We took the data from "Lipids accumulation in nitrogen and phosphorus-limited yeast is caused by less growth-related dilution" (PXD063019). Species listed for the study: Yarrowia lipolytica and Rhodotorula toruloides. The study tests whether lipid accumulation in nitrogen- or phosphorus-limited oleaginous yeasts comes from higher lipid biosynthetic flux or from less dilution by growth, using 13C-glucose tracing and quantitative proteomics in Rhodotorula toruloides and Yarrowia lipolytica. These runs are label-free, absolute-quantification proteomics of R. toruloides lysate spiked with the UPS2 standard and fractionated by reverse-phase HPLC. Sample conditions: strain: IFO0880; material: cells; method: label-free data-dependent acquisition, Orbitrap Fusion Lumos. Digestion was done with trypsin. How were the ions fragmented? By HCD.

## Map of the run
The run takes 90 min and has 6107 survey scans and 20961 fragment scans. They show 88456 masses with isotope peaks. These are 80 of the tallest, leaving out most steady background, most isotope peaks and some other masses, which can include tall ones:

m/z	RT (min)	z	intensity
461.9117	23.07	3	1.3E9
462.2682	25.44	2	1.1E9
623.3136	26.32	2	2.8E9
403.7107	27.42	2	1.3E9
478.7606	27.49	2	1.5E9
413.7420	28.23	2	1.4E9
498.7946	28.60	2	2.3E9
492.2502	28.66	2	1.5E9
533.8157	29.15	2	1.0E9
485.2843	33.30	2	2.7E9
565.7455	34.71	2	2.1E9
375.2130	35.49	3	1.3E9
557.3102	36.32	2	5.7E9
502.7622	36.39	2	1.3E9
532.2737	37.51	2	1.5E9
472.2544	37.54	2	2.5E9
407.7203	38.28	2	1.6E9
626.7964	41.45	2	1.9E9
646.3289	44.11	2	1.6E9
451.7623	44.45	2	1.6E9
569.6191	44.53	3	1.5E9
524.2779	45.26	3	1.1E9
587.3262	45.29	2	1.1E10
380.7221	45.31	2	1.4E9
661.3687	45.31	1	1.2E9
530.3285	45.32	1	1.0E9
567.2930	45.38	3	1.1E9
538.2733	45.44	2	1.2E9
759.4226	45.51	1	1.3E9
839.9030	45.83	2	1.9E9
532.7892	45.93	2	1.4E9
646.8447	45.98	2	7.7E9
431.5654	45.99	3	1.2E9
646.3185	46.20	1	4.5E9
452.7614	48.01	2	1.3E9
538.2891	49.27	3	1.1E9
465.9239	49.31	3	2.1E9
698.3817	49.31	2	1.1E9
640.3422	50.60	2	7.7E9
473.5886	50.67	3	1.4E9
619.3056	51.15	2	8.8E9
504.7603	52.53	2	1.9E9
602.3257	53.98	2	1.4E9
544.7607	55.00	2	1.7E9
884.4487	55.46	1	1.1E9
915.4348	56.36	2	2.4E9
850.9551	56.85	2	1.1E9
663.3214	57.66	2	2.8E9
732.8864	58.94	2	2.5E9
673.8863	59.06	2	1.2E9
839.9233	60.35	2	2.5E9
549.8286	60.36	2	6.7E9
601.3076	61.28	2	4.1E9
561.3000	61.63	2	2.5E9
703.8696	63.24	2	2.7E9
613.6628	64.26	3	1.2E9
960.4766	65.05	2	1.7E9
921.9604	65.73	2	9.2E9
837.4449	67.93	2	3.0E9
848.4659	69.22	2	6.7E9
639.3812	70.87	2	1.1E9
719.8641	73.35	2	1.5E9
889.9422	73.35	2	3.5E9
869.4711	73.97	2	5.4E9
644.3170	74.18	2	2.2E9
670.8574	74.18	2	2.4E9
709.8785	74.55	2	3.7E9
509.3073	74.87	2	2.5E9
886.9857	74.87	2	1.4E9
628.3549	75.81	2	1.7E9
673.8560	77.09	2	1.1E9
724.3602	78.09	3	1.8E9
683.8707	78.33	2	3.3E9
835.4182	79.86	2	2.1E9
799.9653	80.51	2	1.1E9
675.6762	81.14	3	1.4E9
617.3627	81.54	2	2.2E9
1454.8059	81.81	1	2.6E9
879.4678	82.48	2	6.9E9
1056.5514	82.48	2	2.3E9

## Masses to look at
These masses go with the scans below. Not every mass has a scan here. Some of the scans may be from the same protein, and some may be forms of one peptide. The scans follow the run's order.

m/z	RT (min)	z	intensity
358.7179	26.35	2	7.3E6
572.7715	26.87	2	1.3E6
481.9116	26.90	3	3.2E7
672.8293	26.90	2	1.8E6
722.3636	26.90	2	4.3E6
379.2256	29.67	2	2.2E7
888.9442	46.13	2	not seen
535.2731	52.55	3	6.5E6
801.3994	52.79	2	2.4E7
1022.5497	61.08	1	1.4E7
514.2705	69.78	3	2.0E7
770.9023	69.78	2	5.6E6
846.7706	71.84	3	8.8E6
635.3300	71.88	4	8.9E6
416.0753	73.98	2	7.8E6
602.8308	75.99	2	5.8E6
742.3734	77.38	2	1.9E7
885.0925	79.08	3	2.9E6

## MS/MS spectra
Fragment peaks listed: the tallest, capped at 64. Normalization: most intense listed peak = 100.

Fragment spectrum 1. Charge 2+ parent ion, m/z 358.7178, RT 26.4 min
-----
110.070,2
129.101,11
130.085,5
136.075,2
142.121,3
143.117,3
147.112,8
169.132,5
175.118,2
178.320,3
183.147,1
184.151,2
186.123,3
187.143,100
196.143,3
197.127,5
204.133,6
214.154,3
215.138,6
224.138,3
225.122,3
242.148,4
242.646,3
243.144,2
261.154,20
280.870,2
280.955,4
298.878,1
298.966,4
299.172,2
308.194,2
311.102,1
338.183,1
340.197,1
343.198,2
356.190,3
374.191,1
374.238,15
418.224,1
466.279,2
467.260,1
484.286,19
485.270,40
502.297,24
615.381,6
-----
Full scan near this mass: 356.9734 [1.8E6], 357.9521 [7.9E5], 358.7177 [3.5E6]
Match: TIQLGGK
Probability correct: 95%
Annotation:
147.11: y1 +K
204.13: y2 +G
261.15: y3 +G
374.24: y4 +L
502.30: y5 +Q
615.38: y6 +I
308.19: y6²⁺
215.14: b2 +TI
343.20: b3 +Q
129.10: y1-H2O
130.09: y1-NH3
186.12: y2-H2O
243.14: y3-H2O
485.27: y5-NH3
197.13: b2-H2O
187.14: a2
214.15: internal IQ-CO
242.15: internal IQ
299.17: internal QLG
356.19: internal QLGG

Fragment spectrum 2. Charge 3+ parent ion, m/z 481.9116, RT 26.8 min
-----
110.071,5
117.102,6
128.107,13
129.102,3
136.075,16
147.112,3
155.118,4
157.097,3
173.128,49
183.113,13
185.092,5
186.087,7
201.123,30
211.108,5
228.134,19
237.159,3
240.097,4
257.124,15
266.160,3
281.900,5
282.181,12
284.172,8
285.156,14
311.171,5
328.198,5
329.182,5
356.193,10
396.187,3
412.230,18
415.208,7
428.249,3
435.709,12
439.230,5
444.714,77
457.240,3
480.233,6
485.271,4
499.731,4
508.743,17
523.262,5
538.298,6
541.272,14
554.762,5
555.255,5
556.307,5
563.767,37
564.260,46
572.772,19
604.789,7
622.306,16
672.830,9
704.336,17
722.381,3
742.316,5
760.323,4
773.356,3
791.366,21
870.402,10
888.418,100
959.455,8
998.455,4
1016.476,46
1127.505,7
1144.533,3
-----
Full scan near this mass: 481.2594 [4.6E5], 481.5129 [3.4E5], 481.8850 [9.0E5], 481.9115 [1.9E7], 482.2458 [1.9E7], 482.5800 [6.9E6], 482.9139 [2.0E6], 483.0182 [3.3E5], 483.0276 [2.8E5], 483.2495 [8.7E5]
Match: VTVQGAPSYEGAHK
Probability correct: 99%
Annotation:
147.11: y1 +K
284.17: y2 +H
412.23: y4 +GA
541.27: y5 +E
704.34: y6 +Y
791.37: y7 +S
396.19: y7²⁺
888.42: y8 +P
444.71: y8²⁺
959.46: y9 +A
480.23: y9²⁺
1016.48: y10 +G
508.74: y10²⁺
1144.53: y11 +Q
572.77: y11²⁺
622.31: y12²⁺ +V
415.21: y12³⁺
672.83: y13²⁺ +T
201.12: b2 +VT
428.25: b4 +VQ
485.27: b5 +G
556.31: b6 +A
129.10: y1-H2O
266.16: y2-H2O
523.26: y5-H2O
773.36: y7-H2O
870.40: y8-H2O
435.71: y8-H2O²⁺
1127.51: y11-NH3
563.77: y11-H2O²⁺
564.26: y11-NH3²⁺
183.11: b2-H2O
282.18: b3-H2O
538.30: b6-H2O
722.38: b8-H2O
173.13: a2
157.10: internal PS-CO
185.09: internal PS
186.09: internal QG
228.13: internal VQ
257.12: internal QGA
285.16: internal VQG
311.17: internal TVQ-H2O
329.18: internal TVQ
356.19: internal VQGA
110.07: imm. H
136.08: imm. Y

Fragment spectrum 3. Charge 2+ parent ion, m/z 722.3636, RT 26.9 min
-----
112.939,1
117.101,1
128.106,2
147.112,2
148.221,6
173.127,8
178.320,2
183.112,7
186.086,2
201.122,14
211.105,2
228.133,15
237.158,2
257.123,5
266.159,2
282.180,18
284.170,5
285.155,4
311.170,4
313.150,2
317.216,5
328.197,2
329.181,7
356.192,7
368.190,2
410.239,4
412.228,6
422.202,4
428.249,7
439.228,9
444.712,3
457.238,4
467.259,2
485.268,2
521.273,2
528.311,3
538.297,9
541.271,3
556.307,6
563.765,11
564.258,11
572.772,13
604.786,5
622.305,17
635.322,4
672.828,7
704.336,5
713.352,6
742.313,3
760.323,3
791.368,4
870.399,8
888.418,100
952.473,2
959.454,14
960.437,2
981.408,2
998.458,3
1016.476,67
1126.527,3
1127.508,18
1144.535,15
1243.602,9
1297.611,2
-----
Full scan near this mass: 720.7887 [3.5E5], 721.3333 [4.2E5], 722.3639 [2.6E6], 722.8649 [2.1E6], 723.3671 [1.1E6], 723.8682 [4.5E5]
Same neutral mass as scan 2, at another charge and at about the same time. Recurring here: scan 2's y8, y8²⁺, y9, y10, y11, y11²⁺, y12²⁺ and y13²⁺.
Match: VTVQGAPSYEGAHK
Probability correct: 99%
Annotation:
147.11: y1 +K
284.17: y2 +H
412.23: y4 +GA
541.27: y5 +E
704.34: y6 +Y
791.37: y7 +S
888.42: y8 +P
444.71: y8²⁺
959.45: y9 +A
1016.48: y10 +G
1144.54: y11 +Q
572.77: y11²⁺
1243.60: y12 +V
622.31: y12²⁺
672.83: y13²⁺ +T
201.12: b2 +VT
428.25: b4 +VQ
485.27: b5 +G
556.31: b6 +A
1297.61: b13
266.16: y2-H2O
870.40: y8-H2O
998.46: y10-H2O
1126.53: y11-H2O
1127.51: y11-NH3
563.77: y11-H2O²⁺
564.26: y11-NH3²⁺
183.11: b2-H2O
282.18: b3-H2O
410.24: b4-H2O
467.26: b5-H2O
538.30: b6-H2O
173.13: a2
528.31: a6
713.35: precursor-H2O²⁺
186.09: internal QG
228.13: internal VQ
257.12: internal QGA
285.16: internal VQG
311.17: internal TVQ-H2O
313.15: internal GAPS
329.18: internal TVQ
356.19: internal VQGA

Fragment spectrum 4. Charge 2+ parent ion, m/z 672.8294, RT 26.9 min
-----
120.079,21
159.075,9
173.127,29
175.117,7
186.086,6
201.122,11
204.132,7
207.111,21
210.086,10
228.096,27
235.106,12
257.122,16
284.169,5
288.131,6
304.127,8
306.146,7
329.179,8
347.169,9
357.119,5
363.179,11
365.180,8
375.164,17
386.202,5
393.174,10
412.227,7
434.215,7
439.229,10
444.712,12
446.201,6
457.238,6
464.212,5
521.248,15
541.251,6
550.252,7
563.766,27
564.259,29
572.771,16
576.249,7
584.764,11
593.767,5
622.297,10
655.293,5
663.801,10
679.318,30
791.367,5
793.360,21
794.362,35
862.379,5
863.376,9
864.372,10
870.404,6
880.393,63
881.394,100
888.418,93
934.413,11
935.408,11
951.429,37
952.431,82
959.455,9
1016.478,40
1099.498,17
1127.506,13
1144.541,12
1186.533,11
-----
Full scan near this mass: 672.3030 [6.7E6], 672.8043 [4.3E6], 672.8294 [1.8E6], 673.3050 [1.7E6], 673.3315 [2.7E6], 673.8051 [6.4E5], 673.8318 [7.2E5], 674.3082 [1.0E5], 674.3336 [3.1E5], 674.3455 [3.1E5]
Compared with scan 3, this peptide measures about 99.07 Da lighter. The two peak together, so the shorter may have broken off the longer in the ion source. The peaks in common include scan 3's y7, y8, y8²⁺, y9, y10, y11, y11²⁺ and y12²⁺. Moved by the same mass: that scan's b4 to 329.18 (b3 here), b5 to 386.20 (b4 here), b6 to 457.24 (b5 here).
Match: TVQGAPSYEGAHK
Probability correct: 99%
Annotation:
284.17: y2 +HK
412.23: y4 +GA
791.37: y7 +SYE
888.42: y8 +P
444.71: y8²⁺
959.46: y9 +A
1016.48: y10 +G
1144.54: y11 +Q
572.77: y11²⁺
622.30: y12²⁺ +V
201.12: b2 +TV
329.18: b3 +Q
386.20: b4 +G
457.24: b5 +A
870.40: y8-H2O
1127.51: y11-NH3
563.77: y11-H2O²⁺
564.26: y11-NH3²⁺
439.23: b5-H2O
173.13: a2
257.12: internal QGA

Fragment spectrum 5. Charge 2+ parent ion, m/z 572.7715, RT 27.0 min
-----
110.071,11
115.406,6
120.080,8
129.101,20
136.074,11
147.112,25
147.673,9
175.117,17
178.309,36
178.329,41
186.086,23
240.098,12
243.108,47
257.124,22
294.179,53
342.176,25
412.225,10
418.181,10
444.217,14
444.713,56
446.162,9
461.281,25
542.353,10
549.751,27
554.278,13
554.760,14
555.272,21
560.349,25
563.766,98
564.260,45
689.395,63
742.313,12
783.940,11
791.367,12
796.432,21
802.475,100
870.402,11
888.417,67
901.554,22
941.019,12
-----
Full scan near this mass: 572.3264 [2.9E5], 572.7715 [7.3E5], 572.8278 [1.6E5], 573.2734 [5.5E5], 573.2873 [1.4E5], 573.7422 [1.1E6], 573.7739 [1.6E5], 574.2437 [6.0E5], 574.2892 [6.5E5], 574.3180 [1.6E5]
Compared with scan 4, the neutral mass is about 200.12 Da lighter. The two peak together, so the shorter may have broken off the longer in the ion source. Shared peaks include scan 4's y4, y7, y8 and y8²⁺. Shifted by that mass: scan 4's b4 to 186.09 (b2 here), b5 to 257.12 (b3 here).
Match: QGAPSYEGAHK
Probability correct: 99%
Annotation:
147.11: y1 +K
412.23: y4 +GAH
791.37: y7 +SYE
888.42: y8 +P
444.71: y8²⁺
186.09: b2 +QG
257.12: b3 +A
129.10: y1-H2O
870.40: y8-H2O
240.10: b3-NH3
563.77: precursor-H2O²⁺
564.26: precursor-NH3²⁺
110.07: imm. H
136.07: imm. Y

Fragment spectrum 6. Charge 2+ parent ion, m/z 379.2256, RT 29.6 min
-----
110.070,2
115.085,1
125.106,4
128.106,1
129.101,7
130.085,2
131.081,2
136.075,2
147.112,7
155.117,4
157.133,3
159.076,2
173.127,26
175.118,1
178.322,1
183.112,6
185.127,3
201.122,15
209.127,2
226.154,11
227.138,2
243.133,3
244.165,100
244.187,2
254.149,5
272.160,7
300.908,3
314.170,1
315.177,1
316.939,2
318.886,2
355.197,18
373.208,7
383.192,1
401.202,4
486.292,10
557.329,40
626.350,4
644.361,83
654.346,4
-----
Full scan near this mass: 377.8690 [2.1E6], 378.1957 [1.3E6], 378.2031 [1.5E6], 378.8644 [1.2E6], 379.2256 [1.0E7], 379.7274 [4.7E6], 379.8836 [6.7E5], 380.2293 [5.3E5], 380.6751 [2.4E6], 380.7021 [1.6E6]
Match: LSALEPK
Probability correct: 99%
Annotation:
147.11: y1 +K
244.17: y2 +P
373.21: y3 +E
486.29: y4 +L
557.33: y5 +A
644.36: y6 +S
201.12: b2 +LS
272.16: b3 +A
129.10: y1-H2O
130.09: y1-NH3
226.15: y2-H2O
227.14: y2-NH3
355.20: y3-H2O
626.35: y6-H2O
314.17: y6-NH3²⁺
183.11: b2-H2O
254.15: b3-H2O
173.13: a2
131.08: internal SA-CO
157.13: internal AL-CO
159.08: internal SA
185.13: internal AL
243.13: internal LE
401.20: internal SALE

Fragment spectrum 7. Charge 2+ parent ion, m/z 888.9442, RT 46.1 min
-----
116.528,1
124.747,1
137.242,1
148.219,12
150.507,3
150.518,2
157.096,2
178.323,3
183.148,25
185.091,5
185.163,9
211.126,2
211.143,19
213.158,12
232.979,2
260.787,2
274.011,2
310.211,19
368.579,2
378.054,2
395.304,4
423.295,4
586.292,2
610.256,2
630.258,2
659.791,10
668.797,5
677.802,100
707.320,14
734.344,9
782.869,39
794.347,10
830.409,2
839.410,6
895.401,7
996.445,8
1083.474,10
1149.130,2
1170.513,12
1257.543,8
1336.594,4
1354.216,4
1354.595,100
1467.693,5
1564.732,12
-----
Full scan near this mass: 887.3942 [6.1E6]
Match: VLPLPSSSTTSPSSSSDK
Probability correct: 99%
Annotation:
707.32: y7
794.35: y8 +S
895.40: y9 +T
996.45: y10 +T
1083.47: y11 +S
1170.51: y12 +S
1257.54: y13 +S
1354.60: y14 +P
677.80: y14²⁺
1467.69: y15 +L
734.34: y15²⁺
1564.73: y16 +P
782.87: y16²⁺
839.41: y17²⁺ +L
213.16: b2 +VL
310.21: b3 +P
423.30: b4 +L
1336.59: y14-H2O
668.80: y14-H2O²⁺
830.41: y17-H2O²⁺
185.16: a2
395.30: a4
157.10: internal PS-CO
183.15: internal LP-CO
185.09: internal PS
211.14: internal LP

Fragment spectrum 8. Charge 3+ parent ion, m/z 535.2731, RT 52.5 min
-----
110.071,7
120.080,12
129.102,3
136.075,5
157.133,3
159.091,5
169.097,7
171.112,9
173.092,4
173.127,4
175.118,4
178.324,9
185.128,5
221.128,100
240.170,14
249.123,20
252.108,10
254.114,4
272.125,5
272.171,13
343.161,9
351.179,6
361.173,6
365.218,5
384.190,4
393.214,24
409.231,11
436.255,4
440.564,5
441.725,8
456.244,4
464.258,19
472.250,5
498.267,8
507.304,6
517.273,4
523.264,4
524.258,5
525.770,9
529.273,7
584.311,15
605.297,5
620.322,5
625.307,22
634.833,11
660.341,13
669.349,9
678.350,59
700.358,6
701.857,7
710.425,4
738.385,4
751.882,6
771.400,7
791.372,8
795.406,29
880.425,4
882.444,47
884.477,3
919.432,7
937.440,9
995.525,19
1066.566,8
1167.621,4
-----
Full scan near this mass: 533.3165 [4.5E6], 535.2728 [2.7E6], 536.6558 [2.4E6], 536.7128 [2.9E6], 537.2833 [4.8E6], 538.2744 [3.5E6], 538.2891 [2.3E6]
Match: TFSTTALSGITDHPR
Probability correct: 99%
Annotation:
175.12: y1 +R
272.17: y2 +P
409.23: y3 +H
524.26: y4 +D
625.31: y5 +T
738.39: y6 +I
795.41: y7 +G
882.44: y8 +S
441.73: y8²⁺
995.53: y9 +L
498.27: y9²⁺
1066.57: y10 +A
1167.62: y11 +T
584.31: y11²⁺
634.83: y12²⁺ +T
678.35: y13²⁺ +S
751.88: y14²⁺ +F
249.12: b2 +TF
669.35: y13-H2O²⁺
221.13: a2
529.27: precursor-H2O³⁺
157.13: internal AL-CO
171.11: internal GI
173.09: internal TA
185.13: internal AL
361.17: internal STTA
110.07: imm. H
120.08: imm. F

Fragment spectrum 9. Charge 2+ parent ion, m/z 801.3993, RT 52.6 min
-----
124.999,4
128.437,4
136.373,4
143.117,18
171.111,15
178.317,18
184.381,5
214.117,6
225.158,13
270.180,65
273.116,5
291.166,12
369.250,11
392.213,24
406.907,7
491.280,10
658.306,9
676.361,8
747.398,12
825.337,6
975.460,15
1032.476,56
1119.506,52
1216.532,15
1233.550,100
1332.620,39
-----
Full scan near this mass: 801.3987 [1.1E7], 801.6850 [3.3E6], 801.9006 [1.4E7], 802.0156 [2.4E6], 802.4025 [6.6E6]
Match: GLVVNSGC(nem)ANAVTGSK
Probability correct: 99%
Annotation:
291.17: y3 +GSK
392.21: y4 +T
491.28: y5 +V
676.36: y7 +NA
747.40: y8 +A
975.46: y9 +C(nem)
1032.48: y10 +G
1119.51: y11 +S
1233.55: y12 +N
1332.62: y13 +V
171.11: b2 +GL
270.18: b3 +V
369.25: b4 +V
1216.53: y12-NH3
658.31: y13-NH3²⁺
143.12: a2
214.12: internal VN

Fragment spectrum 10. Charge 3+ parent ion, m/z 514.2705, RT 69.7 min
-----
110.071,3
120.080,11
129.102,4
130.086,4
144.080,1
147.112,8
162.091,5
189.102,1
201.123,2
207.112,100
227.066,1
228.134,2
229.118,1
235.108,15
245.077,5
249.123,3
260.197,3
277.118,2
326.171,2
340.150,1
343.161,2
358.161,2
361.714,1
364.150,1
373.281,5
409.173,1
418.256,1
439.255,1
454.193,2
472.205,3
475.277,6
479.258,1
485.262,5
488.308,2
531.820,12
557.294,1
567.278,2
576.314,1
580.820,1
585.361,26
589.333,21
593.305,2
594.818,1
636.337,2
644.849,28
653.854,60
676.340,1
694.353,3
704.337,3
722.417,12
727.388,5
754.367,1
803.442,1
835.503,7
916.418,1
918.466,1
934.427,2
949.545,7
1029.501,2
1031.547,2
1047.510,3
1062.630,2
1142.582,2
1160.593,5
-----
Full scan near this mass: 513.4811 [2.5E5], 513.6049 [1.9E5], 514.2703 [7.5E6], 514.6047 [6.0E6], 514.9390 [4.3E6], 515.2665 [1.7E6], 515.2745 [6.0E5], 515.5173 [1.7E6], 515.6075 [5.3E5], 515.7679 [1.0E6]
Match: SFEDLNLHPDLLK
Probability correct: 99%
Annotation:
147.11: y1 +K
260.20: y2 +L
373.28: y3 +L
488.31: y4 +D
585.36: y5 +P
722.42: y6 +H
361.71: y6²⁺
835.50: y7 +L
418.26: y7²⁺
949.55: y8 +N
475.28: y8²⁺
1062.63: y9 +L
531.82: y9²⁺
589.33: y10²⁺ +D
653.85: y11²⁺ +E
727.39: y12²⁺ +F
485.26: y12³⁺
235.11: b2 +SF
364.15: b3 +E
129.10: y1-H2O
130.09: y1-NH3
580.82: y10-NH3²⁺
644.85: y11-H2O²⁺
207.11: a2
201.12: internal DL-CO
227.07: internal ED-H2O
228.13: internal LN
229.12: internal DL
245.08: internal ED
249.12: internal FE-CO
277.12: internal FE
326.17: internal PDL
340.15: internal EDL-H2O
343.16: internal DLN
358.16: internal EDL
439.26: internal PDLL
472.21: internal EDLN
110.07: imm. H
120.08: imm. F

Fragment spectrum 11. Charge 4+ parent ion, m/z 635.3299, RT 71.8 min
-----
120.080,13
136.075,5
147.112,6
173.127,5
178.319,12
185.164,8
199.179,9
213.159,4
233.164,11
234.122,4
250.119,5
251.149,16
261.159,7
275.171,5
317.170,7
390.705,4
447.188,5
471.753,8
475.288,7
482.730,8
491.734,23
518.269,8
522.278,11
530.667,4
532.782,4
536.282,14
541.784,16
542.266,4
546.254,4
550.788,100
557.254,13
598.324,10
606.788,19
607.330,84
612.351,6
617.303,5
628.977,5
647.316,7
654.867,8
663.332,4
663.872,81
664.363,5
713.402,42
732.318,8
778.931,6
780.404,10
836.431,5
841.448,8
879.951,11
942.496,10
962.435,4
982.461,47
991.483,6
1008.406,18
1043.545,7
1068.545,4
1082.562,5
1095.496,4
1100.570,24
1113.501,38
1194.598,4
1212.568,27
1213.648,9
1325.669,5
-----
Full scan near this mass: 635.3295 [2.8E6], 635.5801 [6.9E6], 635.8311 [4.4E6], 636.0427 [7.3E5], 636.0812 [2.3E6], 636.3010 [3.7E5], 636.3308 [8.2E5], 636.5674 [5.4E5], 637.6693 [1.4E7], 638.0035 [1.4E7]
Match: LHPSTPFSDMVILGTTQTHSLGAK
Probability correct: 99%
Annotation:
147.11: y1 +K
275.17: y3 +GA
475.29: y5 +SL
612.35: y6 +H
841.45: y8 +QT
942.50: y9 +T
471.75: y9²⁺
1043.55: y10 +T
522.28: y10²⁺
1100.57: y11 +G
550.79: y11²⁺
1213.65: y12 +L
607.33: y12²⁺
663.87: y13²⁺ +I
778.93: y15²⁺ +MV
836.43: y16²⁺ +D
879.95: y17²⁺ +S
251.15: b2 +LH
536.28: b5 +PST
317.17: b6²⁺ +P
780.40: b7 +F
390.71: b7²⁺
982.46: b9 +SD
491.73: b9²⁺
1113.50: b10 +M
557.25: b10²⁺
1212.57: b11 +V
606.79: b11²⁺
663.33: b12²⁺ +I
1082.56: y11-H2O
541.78: y11-H2O²⁺
598.32: y12-H2O²⁺
654.87: y13-H2O²⁺
518.27: b5-H2O
482.73: b9-H2O²⁺
1095.50: b10-H2O
185.16: internal VI-CO
213.16: internal VI
447.19: internal PFSD
120.08: imm. F

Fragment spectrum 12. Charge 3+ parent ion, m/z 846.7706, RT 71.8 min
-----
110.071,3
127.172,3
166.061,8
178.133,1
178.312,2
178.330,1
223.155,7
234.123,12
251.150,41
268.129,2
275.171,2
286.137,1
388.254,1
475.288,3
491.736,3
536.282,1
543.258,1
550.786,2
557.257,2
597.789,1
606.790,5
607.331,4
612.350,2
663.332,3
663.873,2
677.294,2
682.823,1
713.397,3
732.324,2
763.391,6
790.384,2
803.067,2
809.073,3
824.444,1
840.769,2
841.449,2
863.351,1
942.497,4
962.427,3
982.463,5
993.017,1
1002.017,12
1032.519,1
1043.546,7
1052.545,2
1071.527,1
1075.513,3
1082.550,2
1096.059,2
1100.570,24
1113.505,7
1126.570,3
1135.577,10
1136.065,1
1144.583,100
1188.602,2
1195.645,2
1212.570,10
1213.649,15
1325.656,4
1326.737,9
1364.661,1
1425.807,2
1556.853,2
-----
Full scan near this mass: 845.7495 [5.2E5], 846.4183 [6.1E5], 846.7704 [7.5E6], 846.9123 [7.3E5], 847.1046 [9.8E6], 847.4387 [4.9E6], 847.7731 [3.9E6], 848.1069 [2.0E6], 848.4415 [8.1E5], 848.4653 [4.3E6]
The same neutral mass as scan 11, at another charge and at about the same time. Recurring here: that scan's y8, y9, y10, y11, y11²⁺, y12, y12²⁺ and y13²⁺.
Match: LHPSTPFSDMVILGTTQTHSLGAK
Probability correct: 99%
Annotation:
275.17: y3 +GAK
388.25: y4 +L
475.29: y5 +S
612.35: y6 +H
713.40: y7 +T
841.45: y8 +Q
942.50: y9 +T
1043.55: y10 +T
1100.57: y11 +G
550.79: y11²⁺
1213.65: y12 +L
607.33: y12²⁺
1326.74: y13 +I
663.87: y13²⁺
1425.81: y14 +V
1556.85: y15 +M
1002.02: y19²⁺
1052.55: y20²⁺ +T
1096.06: y21²⁺ +S
1144.58: y22²⁺ +P
763.39: y22³⁺
809.07: y23³⁺ +H
251.15: b2 +LH
536.28: b5 +PST
982.46: b9
491.74: b9²⁺
1113.51: b10 +M
557.26: b10²⁺
1212.57: b11 +V
606.79: b11²⁺
1325.66: b12 +I
663.33: b12²⁺
1032.52: b19²⁺
1082.55: y11-H2O
1195.65: y12-H2O
993.02: y19-H2O²⁺
1135.58: y22-H2O²⁺
1136.07: y22-NH3²⁺
597.79: b11-H2O²⁺
223.16: a2
840.77: precursor-H2O³⁺
677.29: internal PFSDMV
110.07: imm. H

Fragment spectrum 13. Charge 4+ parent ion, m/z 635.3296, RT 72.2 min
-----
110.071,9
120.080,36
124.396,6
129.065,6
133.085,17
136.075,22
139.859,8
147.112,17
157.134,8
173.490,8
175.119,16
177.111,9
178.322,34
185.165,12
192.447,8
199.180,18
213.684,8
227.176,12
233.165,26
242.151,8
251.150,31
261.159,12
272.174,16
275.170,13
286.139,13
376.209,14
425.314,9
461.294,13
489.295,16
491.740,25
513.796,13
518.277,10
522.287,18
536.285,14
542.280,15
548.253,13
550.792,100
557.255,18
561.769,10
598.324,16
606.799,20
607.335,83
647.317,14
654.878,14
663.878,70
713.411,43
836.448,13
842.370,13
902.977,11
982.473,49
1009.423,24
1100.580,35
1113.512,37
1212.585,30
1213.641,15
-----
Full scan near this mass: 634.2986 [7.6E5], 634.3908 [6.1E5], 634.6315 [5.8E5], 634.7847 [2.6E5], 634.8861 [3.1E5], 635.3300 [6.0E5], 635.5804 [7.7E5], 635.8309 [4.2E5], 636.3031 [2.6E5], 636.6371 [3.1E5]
The same neutral mass as scan 12, in a different charge state and at about the same time. Shared peaks include that scan's b11, b11²⁺, y3, y11, y11²⁺, y12, y12²⁺ and y13²⁺.
Match: LHPSTPFSDMVILGTTQTHSLGAK
Probability correct: 90%
Annotation:
147.11: y1 +K
275.17: y3 +GA
522.29: y10²⁺
1100.58: y11 +G
550.79: y11²⁺
1213.64: y12 +L
607.34: y12²⁺
663.88: y13²⁺ +I
713.41: y14²⁺ +V
836.45: y16²⁺ +DM
251.15: b2 +LH
536.29: b5 +PST
982.47: b9
491.74: b9²⁺
1113.51: b10 +M
557.26: b10²⁺
1212.59: b11 +V
606.80: b11²⁺
542.28: y11-NH3²⁺
598.32: y12-H2O²⁺
654.88: y13-H2O²⁺
518.28: b5-H2O
548.25: b10-H2O²⁺
129.07: internal GA
199.18: internal IL-CO
227.18: internal IL
242.15: internal LGA
110.07: imm. H
120.08: imm. F

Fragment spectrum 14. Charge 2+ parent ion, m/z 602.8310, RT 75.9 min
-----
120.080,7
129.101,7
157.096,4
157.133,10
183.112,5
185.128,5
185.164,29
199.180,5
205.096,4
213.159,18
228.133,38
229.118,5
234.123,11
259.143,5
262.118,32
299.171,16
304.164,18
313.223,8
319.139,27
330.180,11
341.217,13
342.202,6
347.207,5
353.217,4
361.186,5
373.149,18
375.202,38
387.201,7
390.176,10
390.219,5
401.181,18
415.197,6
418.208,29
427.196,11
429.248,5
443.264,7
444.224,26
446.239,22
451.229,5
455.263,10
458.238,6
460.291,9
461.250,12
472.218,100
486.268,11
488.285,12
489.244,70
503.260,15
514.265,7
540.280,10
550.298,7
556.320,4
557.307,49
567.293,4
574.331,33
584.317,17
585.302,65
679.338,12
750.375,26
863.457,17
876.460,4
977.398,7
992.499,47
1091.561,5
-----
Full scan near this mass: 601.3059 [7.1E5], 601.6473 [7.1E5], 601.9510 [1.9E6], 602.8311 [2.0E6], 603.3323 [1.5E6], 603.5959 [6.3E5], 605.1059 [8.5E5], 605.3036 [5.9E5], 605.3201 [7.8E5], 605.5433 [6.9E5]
Match: LVELAEVFER
Probability correct: 99%
Annotation:
304.16: y2 +ER
451.23: y3 +F
550.30: y4 +V
679.34: y5 +E
750.38: y6 +A
863.46: y7 +L
992.50: y8 +E
1091.56: y9 +V
213.16: b2 +LV
342.20: b3 +E
185.16: a2
120.08: imm. F

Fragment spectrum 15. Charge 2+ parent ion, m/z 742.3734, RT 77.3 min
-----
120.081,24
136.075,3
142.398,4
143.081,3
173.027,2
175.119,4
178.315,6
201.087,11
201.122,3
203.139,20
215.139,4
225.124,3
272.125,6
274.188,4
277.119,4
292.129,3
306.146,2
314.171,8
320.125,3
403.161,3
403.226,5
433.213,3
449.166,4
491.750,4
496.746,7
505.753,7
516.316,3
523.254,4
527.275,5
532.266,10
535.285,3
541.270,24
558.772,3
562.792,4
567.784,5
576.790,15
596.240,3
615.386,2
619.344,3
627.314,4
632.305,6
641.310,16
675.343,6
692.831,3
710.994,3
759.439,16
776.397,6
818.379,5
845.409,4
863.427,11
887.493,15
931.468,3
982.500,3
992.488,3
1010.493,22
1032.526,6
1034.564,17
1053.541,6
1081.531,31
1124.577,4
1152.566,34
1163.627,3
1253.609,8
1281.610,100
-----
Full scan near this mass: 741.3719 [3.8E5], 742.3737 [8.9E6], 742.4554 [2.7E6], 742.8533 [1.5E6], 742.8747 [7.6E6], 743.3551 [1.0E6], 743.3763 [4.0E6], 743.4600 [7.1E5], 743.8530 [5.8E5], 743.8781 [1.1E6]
Match: FREELTSFAAELA
Probability correct: 99%
Annotation:
203.14: y2 +LA
433.21: b3 +FRE
675.34: b5 +EL
776.40: b6 +T
863.43: b7 +S
1010.49: b8 +F
505.75: b8²⁺
1081.53: b9 +A
541.27: b9²⁺
1152.57: b10 +A
576.79: b10²⁺
1281.61: b11 +E
641.31: b11²⁺
314.17: y3-H2O
845.41: b7-H2O
992.49: b8-H2O
496.75: b8-H2O²⁺
532.27: b9-H2O²⁺
567.78: b10-H2O²⁺
632.31: b11-H2O²⁺
982.50: a8
1053.54: a9
1124.58: a10
143.08: internal AA
201.09: internal AE
215.14: internal LT
272.13: internal AAE
306.15: internal SFA
120.08: imm. F

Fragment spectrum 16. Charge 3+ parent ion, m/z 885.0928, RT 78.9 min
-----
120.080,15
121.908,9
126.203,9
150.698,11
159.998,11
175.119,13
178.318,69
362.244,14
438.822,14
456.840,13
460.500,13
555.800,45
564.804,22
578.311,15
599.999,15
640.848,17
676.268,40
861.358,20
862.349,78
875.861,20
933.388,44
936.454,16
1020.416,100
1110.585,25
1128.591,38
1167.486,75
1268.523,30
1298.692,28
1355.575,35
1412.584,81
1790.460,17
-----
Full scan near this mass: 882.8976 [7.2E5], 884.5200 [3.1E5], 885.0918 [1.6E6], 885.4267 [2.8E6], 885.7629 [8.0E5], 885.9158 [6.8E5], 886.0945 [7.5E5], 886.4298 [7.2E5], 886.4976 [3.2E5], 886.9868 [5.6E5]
Match: IRQGIEASTATLGSTFSAWSDC(nem)AR
Probability correct: 90%
Annotation:
175.12: y1 +R
676.27: y5
862.35: y6 +W
933.39: y7 +A
1020.42: y8 +S
1167.49: y9 +F
1268.52: y10 +T
1355.58: y11 +S
1412.58: y12 +G
1128.59: b11
564.80: b11²⁺
1298.69: b13 +LG
1110.59: b11-H2O
555.80: b11-H2O²⁺
640.85: b13-H2O²⁺
120.08: imm. F

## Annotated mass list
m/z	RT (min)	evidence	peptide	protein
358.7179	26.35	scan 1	TIQLGGK	Arginine biosynthesis bifunctional protein ArgJ, mitochondrial (A0A0K3CIE7)
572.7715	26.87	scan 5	QGAPSYEGAHK	Arginine biosynthesis bifunctional protein ArgJ, mitochondrial (A0A0K3CIE7)
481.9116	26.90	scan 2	VTVQGAPSYEGAHK	Arginine biosynthesis bifunctional protein ArgJ, mitochondrial (A0A0K3CIE7)
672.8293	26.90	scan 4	TVQGAPSYEGAHK	Arginine biosynthesis bifunctional protein ArgJ, mitochondrial (A0A0K3CIE7)
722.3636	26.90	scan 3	VTVQGAPSYEGAHK	Arginine biosynthesis bifunctional protein ArgJ, mitochondrial (A0A0K3CIE7)
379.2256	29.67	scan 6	LSALEPK	RNA helicase (A0A061AER2)
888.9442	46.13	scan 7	VLPLPSSSTTSPSSSSDK	Pyridoxal phosphate-dependent transferase (A0A2S9ZZQ5)
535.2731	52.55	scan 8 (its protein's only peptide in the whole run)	TFSTTALSGITDHPR	BY PROTMAP: gi|472582832|gb|EMS20503.1| MADS-box transcription factor [Rhodosporidium toruloides NP11] gi|647402089|emb|CDR48397.1| RHTO0S17e02762g1_1 [Rhodosporidium toruloides] (A0A0K3CNT5) (rests on one peptide)
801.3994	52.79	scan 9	GLVVNSGC(nem)ANAVTGSK	Arginine biosynthesis bifunctional protein ArgJ, mitochondrial (A0A0K3CIE7)
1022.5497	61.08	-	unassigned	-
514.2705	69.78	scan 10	SFEDLNLHPDLLK	RNA helicase (A0A061AER2)
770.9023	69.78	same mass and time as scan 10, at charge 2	SFEDLNLHPDLLK	RNA helicase (A0A061AER2)
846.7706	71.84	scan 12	LHPSTPFSDMVILGTTQTHSLGAK	Pyridoxal phosphate-dependent transferase (A0A2S9ZZQ5)
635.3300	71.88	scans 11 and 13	LHPSTPFSDMVILGTTQTHSLGAK	Pyridoxal phosphate-dependent transferase (A0A2S9ZZQ5)
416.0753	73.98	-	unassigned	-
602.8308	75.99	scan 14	LVELAEVFER	Pyridoxal phosphate-dependent transferase (A0A2S9ZZQ5)
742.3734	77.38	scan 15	FREELTSFAAELA	Arginine biosynthesis bifunctional protein ArgJ, mitochondrial (A0A0K3CIE7)
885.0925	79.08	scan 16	IRQGIEASTATLGSTFSAWSDC(nem)AR	Arginine biosynthesis bifunctional protein ArgJ, mitochondrial (A0A0K3CIE7)

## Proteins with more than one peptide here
- Scans 1, 2, 3, 4, 5, 9, 15 and 16: 7 peptides of Arginine biosynthesis bifunctional protein ArgJ, mitochondrial (FGENESH: predicted gene_8.449, A0A0K3CIE7). These scans cover residues 145-160, 204-227, 242-248, 343-355 and 371-384 of its 663 residues.
- Scans 6 and 10: 2 peptides of RNA helicase (RHTO0S_01e13058g, A0A061AER2). These scans cover residues 13-19 and 83-95 of its 476 residues.
- Scans 7, 11, 12, 13 and 14: 3 peptides of Pyridoxal phosphate-dependent transferase (AAT19DRAFT_10104, A0A2S9ZZQ5). These scans cover residues 165-188, 437-446 and 470-487 of its 565 residues.